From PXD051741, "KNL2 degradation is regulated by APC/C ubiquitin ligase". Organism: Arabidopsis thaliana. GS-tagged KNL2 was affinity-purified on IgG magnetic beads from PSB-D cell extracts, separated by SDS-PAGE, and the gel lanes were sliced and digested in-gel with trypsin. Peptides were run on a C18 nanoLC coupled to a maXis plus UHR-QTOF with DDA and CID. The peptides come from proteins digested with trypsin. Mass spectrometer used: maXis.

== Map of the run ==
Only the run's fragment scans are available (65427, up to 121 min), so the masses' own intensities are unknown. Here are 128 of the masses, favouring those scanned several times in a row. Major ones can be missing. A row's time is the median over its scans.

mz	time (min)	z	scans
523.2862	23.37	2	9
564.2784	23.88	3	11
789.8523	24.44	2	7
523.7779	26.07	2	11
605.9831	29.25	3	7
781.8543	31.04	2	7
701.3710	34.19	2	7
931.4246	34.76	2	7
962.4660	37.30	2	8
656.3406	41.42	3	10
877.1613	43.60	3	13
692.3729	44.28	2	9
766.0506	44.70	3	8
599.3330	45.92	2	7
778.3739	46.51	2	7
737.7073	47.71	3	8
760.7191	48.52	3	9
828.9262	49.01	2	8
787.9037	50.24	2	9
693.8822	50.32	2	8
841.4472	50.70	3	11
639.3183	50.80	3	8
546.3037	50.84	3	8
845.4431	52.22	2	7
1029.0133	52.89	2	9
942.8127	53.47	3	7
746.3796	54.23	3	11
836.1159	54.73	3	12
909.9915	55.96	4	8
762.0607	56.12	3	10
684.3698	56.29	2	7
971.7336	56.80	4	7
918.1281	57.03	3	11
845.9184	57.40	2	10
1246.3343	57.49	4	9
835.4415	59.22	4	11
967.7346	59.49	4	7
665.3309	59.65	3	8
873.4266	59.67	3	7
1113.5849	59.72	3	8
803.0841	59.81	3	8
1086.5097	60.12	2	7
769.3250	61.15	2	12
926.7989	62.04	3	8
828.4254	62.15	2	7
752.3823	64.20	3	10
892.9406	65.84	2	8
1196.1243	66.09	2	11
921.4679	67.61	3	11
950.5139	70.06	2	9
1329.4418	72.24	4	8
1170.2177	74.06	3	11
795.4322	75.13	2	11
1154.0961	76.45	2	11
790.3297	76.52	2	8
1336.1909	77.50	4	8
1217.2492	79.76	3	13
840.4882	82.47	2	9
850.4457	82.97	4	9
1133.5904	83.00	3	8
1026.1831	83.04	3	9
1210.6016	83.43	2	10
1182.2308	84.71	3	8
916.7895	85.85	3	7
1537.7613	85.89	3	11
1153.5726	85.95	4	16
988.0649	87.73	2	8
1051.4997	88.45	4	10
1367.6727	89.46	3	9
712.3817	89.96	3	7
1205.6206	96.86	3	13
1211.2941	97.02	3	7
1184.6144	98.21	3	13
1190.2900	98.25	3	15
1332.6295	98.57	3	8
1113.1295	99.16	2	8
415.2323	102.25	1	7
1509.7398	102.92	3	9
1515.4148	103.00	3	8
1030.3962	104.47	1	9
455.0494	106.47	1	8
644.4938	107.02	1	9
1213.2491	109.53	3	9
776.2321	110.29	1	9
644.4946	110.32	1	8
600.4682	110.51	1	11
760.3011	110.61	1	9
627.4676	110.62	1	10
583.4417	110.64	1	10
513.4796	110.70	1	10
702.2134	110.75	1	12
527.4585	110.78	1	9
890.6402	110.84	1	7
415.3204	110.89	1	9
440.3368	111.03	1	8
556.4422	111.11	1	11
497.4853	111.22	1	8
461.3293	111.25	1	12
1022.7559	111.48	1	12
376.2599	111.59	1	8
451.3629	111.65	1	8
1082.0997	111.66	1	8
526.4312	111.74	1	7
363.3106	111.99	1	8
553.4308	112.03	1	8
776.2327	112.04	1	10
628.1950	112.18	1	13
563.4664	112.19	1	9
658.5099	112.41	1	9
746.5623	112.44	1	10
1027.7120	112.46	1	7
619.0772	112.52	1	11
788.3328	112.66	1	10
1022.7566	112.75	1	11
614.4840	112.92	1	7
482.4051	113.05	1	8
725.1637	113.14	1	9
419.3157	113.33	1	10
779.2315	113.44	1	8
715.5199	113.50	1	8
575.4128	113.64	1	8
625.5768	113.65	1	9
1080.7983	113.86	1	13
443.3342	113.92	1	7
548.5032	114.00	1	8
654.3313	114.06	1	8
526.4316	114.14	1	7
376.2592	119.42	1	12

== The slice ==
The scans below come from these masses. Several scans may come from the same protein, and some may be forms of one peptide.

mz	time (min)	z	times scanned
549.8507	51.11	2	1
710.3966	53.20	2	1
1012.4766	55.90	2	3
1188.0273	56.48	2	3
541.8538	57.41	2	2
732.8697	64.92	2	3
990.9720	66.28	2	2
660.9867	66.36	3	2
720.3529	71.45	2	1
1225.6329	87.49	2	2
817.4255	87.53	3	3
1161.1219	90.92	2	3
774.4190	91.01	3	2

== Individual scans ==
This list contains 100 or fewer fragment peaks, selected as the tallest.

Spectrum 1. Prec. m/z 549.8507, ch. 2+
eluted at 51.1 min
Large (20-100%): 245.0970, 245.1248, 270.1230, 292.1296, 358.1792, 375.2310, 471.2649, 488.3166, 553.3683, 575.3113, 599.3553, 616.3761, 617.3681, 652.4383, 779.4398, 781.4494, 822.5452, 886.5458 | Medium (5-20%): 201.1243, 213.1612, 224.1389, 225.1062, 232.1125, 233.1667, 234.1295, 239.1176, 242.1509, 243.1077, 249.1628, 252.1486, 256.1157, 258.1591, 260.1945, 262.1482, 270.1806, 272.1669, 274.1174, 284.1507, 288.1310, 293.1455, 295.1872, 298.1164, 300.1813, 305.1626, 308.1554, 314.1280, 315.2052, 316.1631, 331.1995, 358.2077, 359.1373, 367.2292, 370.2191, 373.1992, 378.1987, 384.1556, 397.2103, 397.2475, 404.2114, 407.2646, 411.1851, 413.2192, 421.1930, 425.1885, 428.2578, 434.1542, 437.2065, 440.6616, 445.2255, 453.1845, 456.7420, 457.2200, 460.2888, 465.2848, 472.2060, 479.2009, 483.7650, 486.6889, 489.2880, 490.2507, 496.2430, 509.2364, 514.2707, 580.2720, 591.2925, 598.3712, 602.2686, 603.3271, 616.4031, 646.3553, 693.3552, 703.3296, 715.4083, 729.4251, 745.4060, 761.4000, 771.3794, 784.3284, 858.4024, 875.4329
Ranked matches:
- LVGLVPM(+15.99)LIK	highly likely
Fragment matches:
mz,ion
213.16,b2
260.19,y2
270.18,b3
553.37,y5-CH4SO
617.37,y5
652.44,y6-CH4SO
822.55,y8-CH4SO
886.55,y8

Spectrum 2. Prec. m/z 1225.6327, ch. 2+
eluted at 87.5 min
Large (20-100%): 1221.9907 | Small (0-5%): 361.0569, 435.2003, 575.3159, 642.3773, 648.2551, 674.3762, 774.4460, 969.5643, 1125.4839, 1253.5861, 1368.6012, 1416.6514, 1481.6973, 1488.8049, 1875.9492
Ranked matches:
- DSIWAFLEQYDLPVVVGSQVGK	highly likely
Fragment matches:
mz,ion
575.32,y6
674.38,y7
969.56,y10
1253.59,b10
1368.60,b11
1481.70,b12
1488.80,y14
1875.95,b16

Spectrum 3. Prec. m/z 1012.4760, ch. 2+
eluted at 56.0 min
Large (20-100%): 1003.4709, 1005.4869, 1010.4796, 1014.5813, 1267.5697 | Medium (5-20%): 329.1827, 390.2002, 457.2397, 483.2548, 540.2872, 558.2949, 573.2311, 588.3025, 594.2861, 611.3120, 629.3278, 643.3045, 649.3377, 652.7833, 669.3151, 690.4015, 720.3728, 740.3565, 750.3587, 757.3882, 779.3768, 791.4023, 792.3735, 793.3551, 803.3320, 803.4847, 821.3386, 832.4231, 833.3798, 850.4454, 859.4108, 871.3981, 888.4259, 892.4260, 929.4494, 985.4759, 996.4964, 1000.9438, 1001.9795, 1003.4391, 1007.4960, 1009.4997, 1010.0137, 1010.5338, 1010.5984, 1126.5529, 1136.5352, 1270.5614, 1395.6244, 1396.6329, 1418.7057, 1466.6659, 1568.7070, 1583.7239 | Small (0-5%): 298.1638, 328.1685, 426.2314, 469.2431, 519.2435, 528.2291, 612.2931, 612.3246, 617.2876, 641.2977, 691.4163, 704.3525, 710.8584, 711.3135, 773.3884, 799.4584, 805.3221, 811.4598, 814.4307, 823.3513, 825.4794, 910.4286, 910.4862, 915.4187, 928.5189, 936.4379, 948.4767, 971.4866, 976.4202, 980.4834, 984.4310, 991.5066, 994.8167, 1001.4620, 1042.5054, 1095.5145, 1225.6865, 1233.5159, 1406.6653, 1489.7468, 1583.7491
Ranked matches:
- QSLQTAGAMMPEFLEGDAK	almost certain
Fragment matches:
mz,ion
329.18,b3
390.20,y4
457.24,b4
519.24,y5
540.29,b5-H2O
558.29,b5
611.31,b6-H2O
612.29,b6-NH3
629.33,b6
669.32,b7-NH3
740.36,b8-NH3
757.39,b8
871.40,b9-NH3
888.43,b9
1001.46,b10-H2O
1003.47,p-H2O²⁺
1005.49,y9
1136.54,y10
1267.57,y11
1395.62,y13
1466.67,y14

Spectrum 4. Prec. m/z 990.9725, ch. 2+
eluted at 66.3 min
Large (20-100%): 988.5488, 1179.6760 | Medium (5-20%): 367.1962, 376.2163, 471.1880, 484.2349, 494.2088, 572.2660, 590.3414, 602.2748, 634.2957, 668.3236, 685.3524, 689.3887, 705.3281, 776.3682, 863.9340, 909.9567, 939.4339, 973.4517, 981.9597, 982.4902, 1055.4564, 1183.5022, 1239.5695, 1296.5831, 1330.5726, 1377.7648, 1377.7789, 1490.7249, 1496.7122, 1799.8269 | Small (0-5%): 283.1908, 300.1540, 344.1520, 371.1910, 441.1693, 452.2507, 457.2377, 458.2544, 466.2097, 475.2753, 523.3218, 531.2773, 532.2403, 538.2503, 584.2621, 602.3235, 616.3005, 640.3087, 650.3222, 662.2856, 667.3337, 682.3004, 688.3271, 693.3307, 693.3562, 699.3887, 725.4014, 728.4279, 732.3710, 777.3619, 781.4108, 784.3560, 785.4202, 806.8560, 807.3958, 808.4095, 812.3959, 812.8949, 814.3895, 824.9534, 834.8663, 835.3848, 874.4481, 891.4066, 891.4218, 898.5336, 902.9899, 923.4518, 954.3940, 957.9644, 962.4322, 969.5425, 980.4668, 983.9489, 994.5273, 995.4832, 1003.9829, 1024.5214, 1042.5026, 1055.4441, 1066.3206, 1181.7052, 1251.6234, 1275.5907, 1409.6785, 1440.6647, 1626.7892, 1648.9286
Ranked matches:
- IDAANSLIEDYAAC(+57.02)LEGR	almost certain
Fragment matches:
mz,ion
300.15,b3
344.15,y3-NH3
371.19,b4
457.24,y4-NH3
572.27,b6
634.30,y5
667.33,b7-H2O
668.32,b7-NH3
685.35,b7
705.33,y6
776.37,y7
781.41,b8-NH3
939.43,y8
981.96,p-H2O²⁺
1042.50,b10
1183.50,y10
1296.58,y11
1409.68,y12
1496.71,y13

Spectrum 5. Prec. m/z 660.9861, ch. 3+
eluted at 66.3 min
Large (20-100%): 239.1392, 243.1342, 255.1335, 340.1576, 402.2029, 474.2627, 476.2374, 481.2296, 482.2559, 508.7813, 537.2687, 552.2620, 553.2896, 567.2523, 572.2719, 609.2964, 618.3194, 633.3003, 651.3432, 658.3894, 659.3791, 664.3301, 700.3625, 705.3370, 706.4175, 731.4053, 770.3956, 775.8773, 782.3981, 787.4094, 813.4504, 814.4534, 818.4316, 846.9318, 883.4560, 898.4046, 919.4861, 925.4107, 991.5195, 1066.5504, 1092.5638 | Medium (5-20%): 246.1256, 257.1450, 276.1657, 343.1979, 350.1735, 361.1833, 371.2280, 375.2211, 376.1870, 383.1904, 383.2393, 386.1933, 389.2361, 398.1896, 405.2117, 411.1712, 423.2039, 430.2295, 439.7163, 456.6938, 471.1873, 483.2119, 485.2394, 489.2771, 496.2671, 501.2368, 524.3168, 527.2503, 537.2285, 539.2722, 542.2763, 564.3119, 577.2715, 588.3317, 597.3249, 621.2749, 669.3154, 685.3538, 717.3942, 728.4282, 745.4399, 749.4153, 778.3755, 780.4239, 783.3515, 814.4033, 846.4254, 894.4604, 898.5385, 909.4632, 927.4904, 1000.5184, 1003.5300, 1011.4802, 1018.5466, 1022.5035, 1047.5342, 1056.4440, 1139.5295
The same neutral mass as scan 4, at another charge and at about the same time. Recurring here: scan 4's b6, b7 and y6.
Ranked matches:
- IDAANSLIEDYAAC(+57.02)LEGR	highly likely
Fragment matches:
mz,ion
361.18,y3
474.26,y4
485.24,b5
572.27,b6
685.35,b7
705.34,y6
780.42,b8-H2O
909.46,b9-H2O
925.41,y17-H2O²⁺
927.49,b9

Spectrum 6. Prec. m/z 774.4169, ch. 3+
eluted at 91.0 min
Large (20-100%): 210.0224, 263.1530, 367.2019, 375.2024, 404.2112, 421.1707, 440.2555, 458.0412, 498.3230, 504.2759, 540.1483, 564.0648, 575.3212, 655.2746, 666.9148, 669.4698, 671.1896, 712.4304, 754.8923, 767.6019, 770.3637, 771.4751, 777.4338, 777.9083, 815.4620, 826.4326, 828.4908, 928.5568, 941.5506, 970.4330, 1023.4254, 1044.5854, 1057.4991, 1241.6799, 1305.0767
Ranked matches:
- EQYPSTISFLNLINALIAGEK	about even
Fragment matches:
mz,ion
404.21,y4
421.17,b3
815.46,y8
928.56,y9

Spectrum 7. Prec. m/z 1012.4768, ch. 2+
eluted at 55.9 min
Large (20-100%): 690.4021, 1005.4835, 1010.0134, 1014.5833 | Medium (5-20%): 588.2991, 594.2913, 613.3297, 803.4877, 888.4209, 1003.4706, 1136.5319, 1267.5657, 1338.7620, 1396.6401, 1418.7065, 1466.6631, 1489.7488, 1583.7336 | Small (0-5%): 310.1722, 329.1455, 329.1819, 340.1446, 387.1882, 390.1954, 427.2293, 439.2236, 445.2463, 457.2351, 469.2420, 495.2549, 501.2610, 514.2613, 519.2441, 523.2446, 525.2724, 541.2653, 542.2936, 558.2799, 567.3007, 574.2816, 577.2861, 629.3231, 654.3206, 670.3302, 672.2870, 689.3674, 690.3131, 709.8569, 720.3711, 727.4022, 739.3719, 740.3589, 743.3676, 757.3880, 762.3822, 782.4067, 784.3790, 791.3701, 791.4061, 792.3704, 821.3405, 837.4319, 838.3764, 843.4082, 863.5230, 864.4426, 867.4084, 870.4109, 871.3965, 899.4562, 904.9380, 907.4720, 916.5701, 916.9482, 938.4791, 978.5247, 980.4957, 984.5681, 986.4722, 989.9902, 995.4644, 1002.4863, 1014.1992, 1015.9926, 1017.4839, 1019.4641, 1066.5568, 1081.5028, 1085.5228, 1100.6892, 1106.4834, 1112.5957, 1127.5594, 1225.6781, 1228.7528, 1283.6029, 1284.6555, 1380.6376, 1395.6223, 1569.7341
Same precursor as scan 3 and at about the same time. The peaks in common include that scan's b9, y4, y5, y9, y10, y11, y13 and y14.
Ranked matches:
- QSLQTAGAMMPEFLEGDAK	almost certain
Fragment matches:
mz,ion
329.18,b3
390.20,y4
439.22,b4-H2O
457.24,b4
519.24,y5
541.27,b5-NH3
558.28,b5
629.32,b6
739.37,b8-H2O
740.36,b8-NH3
757.39,b8
870.41,b9-H2O
871.40,b9-NH3
888.42,b9
904.94,y17²⁺
1003.47,p-H2O²⁺
1005.48,y9
1019.46,b10
1136.53,y10
1267.57,y11
1395.62,y13
1466.66,y14

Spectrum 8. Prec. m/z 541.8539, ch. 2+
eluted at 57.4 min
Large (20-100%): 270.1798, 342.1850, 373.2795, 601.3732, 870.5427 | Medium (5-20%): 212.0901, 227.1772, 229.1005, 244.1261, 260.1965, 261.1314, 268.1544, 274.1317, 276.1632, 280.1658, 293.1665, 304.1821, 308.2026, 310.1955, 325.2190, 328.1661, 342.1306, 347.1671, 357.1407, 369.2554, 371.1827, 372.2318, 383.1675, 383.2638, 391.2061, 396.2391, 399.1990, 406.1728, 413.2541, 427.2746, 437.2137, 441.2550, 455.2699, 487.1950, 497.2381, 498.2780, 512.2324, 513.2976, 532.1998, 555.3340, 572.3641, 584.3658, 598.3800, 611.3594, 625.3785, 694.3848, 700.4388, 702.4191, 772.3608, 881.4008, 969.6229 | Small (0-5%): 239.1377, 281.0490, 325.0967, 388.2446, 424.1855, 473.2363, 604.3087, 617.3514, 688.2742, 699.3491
Relative to scan 1, the neutral mass is about 15.99 Da lighter. Recurring here: that scan's b3 and y2. Moved by the same mass: scan 1's y5 to 601.37, y8 to 870.54.
Ranked matches:
- LVGLVPMLIK	almost certain
Fragment matches:
mz,ion
260.20,y2
270.18,b3
328.17,internal VPM
342.19,internal PML
373.28,y3
383.26,b4
455.27,internal PMLI
601.37,y5
700.44,y6
870.54,y8
969.62,y9

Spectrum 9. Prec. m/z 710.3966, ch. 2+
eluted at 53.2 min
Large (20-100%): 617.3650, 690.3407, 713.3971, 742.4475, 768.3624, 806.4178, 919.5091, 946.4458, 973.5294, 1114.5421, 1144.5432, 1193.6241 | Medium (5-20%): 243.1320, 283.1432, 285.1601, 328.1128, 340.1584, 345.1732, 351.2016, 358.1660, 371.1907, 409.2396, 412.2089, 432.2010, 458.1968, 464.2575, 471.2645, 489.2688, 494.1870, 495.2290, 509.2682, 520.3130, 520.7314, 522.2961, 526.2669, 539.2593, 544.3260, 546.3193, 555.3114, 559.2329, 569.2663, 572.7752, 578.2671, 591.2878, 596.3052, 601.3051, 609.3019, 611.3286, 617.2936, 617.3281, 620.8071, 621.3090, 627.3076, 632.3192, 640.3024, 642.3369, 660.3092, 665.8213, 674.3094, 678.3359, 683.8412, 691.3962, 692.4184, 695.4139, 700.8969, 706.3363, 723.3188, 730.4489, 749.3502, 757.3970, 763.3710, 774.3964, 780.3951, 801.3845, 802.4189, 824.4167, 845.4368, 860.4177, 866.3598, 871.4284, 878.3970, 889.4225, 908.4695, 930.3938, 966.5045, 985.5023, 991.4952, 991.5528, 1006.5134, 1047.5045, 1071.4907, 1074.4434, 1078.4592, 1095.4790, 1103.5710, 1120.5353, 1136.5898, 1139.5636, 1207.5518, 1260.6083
Ranked matches:
- LLGYENIPPYLK	almost certain
Fragment matches:
mz,ion
520.31,y4
617.37,y5
690.34,b6
730.45,y6
973.53,y8
1136.59,y9
1193.62,y10
Probably co-isolated: TQTTHAQPDDLIDFFHLK, 3+, precursor 709.69. Ions: y4 544.33, b5 569.27, b6 640.30, y5 691.40, b7 768.36, y6 806.42

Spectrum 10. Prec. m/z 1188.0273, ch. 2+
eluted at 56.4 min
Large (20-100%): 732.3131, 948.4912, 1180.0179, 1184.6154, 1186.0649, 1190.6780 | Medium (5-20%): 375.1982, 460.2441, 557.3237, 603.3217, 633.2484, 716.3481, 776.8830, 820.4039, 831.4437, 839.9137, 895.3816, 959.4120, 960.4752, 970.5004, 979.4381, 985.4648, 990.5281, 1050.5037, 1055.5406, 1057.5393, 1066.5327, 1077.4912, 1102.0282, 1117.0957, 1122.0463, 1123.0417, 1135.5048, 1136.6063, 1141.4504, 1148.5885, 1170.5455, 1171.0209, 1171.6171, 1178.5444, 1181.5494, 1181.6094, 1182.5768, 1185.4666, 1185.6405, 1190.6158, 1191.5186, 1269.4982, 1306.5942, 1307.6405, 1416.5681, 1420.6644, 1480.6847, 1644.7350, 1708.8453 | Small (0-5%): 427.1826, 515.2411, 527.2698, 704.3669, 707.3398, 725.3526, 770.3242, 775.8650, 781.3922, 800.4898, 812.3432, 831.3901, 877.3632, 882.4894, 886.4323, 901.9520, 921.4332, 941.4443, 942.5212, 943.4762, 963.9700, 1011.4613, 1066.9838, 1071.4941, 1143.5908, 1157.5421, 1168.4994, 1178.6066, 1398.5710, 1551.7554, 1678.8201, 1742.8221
Ranked matches:
- SDQSSQVYDMQFELNEVEAR	highly likely
Fragment matches:
mz,ion
375.20,y3
603.32,y5
633.25,b6
732.31,b7
877.36,b8-H2O
895.38,b8
979.44,y16²⁺
1135.50,y19-H2O²⁺
1141.45,b10
1269.50,b11
1398.57,b12-H2O
1416.57,b12
1480.68,y12
1742.82,y14

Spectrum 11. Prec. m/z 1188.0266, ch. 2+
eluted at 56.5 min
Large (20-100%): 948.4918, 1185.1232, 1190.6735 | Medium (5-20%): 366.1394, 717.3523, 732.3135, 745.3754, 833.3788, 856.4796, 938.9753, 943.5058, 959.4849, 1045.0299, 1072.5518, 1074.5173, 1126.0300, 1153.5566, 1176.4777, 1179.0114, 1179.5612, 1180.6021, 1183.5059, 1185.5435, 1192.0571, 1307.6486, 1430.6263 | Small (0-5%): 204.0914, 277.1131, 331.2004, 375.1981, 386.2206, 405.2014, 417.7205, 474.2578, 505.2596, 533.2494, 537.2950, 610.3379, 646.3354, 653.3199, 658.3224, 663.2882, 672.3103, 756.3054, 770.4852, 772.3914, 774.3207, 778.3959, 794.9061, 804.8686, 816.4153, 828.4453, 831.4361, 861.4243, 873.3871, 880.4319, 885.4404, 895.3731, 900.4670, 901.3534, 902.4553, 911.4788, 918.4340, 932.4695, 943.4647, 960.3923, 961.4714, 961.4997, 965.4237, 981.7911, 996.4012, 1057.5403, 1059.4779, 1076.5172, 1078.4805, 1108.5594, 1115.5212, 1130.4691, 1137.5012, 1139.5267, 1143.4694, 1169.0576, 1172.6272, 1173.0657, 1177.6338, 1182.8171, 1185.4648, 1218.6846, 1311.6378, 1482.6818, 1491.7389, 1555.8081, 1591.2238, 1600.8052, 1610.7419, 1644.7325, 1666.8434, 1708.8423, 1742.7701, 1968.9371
The same precursor as scan 10 and at about the same time. The peaks in common include that scan's b7, b8 and y3.
Ranked matches:
- SDQSSQVYDMQFELNEVEAR	highly likely
Fragment matches:
mz,ion
375.20,y3
474.26,y4
717.35,y6
732.31,b7
895.37,b8
959.48,y8
1078.48,y18-NH3²⁺
1179.01,p-H2O²⁺
Probably co-isolated: ETESQQAGEDLLESPLLQEEK, 2+, precursor 1187.07. Ions: y5 646.34, b7 774.32, y7 856.48, y8 943.51, b9 960.39, y9 1072.55, b13 1430.63, b18 1968.94

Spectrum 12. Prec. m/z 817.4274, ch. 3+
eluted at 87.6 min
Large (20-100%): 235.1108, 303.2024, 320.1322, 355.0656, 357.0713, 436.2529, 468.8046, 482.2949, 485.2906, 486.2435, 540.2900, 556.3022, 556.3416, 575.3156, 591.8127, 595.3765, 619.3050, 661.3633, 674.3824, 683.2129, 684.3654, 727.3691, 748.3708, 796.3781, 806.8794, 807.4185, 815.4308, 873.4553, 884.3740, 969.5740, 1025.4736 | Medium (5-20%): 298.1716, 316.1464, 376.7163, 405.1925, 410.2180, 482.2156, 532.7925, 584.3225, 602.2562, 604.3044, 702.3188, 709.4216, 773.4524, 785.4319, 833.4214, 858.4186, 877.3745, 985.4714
Same neutral mass as scan 2, at another charge and at about the same time. The peaks in common include scan 2's y6, y7 and y10.
Ranked matches:
- DSIWAFLEQYDLPVVVGSQVGK	highly likely
Fragment matches:
mz,ion
303.20,y3
405.19,internal WAF
485.29,y10²⁺
575.32,y6
674.38,y7
702.32,b6-H2O
773.45,y8
833.42,b7
969.57,y10

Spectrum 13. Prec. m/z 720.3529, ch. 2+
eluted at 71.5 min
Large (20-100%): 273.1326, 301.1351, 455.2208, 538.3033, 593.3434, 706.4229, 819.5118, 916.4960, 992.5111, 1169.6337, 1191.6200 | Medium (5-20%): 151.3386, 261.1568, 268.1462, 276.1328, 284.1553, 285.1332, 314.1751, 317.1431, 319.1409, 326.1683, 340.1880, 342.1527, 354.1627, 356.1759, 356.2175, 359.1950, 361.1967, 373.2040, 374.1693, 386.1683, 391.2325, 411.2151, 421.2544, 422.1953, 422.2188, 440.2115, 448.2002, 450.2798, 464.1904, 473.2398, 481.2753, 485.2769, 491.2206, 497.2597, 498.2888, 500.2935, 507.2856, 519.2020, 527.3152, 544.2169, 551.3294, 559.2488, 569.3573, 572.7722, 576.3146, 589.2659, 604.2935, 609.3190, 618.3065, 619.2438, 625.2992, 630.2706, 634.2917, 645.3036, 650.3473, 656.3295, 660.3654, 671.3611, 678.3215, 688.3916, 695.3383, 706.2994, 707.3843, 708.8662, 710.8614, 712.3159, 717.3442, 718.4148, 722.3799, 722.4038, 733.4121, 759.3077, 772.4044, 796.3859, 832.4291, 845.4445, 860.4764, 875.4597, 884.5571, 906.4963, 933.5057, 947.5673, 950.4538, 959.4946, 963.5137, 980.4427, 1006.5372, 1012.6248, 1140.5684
Ranked matches: none found

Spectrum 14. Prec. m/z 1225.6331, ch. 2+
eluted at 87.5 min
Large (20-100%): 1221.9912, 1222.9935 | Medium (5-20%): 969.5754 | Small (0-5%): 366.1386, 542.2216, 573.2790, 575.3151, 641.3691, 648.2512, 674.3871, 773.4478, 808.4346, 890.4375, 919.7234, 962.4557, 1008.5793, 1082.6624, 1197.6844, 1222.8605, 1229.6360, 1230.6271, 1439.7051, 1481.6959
Same precursor as scan 2 and at about the same time. Recurring here: that scan's b12, y6, y7 and y10.
Ranked matches:
- DSIWAFLEQYDLPVVVGSQVGK	highly likely
Fragment matches:
mz,ion
575.32,y6
674.39,y7
773.45,y8
962.46,b8
969.58,y10
1082.66,y11
1197.68,y12
1481.70,b12

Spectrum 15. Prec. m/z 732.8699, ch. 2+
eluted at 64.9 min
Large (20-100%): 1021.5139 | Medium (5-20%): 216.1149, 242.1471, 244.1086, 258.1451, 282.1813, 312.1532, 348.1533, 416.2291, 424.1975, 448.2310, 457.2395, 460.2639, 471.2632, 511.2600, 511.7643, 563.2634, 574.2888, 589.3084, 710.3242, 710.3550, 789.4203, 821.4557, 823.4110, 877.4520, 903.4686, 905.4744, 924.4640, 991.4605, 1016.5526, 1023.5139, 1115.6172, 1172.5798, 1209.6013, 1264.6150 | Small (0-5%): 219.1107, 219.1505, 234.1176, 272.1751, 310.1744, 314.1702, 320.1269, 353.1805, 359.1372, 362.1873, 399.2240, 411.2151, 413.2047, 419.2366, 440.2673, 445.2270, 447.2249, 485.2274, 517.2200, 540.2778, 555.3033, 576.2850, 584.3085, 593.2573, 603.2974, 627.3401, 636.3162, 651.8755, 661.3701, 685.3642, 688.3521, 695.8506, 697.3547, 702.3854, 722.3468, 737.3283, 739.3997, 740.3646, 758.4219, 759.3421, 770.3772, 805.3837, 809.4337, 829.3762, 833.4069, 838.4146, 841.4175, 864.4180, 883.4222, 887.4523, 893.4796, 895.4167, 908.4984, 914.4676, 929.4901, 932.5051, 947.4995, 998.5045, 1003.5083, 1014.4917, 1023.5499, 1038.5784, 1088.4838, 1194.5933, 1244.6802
Ranked matches:
- SIGWPTLFDC(+57.02)IR	almost certain
Fragment matches:
mz,ion
258.15,b3
448.23,y3
511.26,y8²⁺
563.26,y4
574.29,internal PTLFD
710.32,y5
823.41,y6
924.46,y7
1003.51,y8-H2O
1021.51,y8
1264.62,y10
Probably co-isolated: AFEVLNSLEVWR, 2+, precursor 731.89. Ions: b2 219.11, b3 348.15, b4 447.22, y3 460.26, y4 589.31, y6 789.42, y7 903.47, y8 1016.55, y9 1115.62

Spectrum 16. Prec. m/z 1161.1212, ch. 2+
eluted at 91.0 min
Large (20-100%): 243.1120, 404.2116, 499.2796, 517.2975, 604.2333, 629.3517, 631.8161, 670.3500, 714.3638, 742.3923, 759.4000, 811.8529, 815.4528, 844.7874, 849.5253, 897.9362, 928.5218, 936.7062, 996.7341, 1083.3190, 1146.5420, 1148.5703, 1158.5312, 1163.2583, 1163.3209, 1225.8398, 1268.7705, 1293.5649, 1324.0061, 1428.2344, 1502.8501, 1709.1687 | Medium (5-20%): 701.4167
Ranked matches:
- EQYPSTISFLNLINALIAGEK	highly likely
Fragment matches:
mz,ion
404.21,y4
499.28,y5-H2O
517.30,y5
701.42,y7
815.45,y8
1148.57,b10-H2O
1268.77,y12
1502.85,y14

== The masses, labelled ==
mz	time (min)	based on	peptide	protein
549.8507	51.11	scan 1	LVGLVPM(+15.99)LIK	NUP205
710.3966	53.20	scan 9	LLGYENIPPYLK	NUP205
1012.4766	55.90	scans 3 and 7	QSLQTAGAMMPEFLEGDAK	NUP205
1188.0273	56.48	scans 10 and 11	SDQSSQVYDMQFELNEVEAR	NUP205
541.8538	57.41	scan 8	LVGLVPMLIK	NUP205
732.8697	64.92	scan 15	SIGWPTLFDC(+57.02)IR	NUP205
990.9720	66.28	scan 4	IDAANSLIEDYAAC(+57.02)LEGR	NUP205
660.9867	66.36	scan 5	IDAANSLIEDYAAC(+57.02)LEGR	NUP205
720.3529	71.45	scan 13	unlabelled	-
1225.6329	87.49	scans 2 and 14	DSIWAFLEQYDLPVVVGSQVGK	NUP205
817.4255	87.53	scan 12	DSIWAFLEQYDLPVVVGSQVGK	NUP205
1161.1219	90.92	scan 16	EQYPSTISFLNLINALIAGEK	NUP205
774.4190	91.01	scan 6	EQYPSTISFLNLINALIAGEK (uncertain)	NUP205, if the peptide is right

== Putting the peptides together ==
- Scans 1, 2, 3, 4, 5, 7, 8, 9, 10, 11, 12, 14, 15 and 16: 8 peptides of Nuclear pore complex protein NUP205 (NUP205, F4KBW6). These scans cover residues 507-518, 526-544, 578-589, 608-649, 651-671 and 851-878 of its 1838 residues. Scan 6 may belong here too.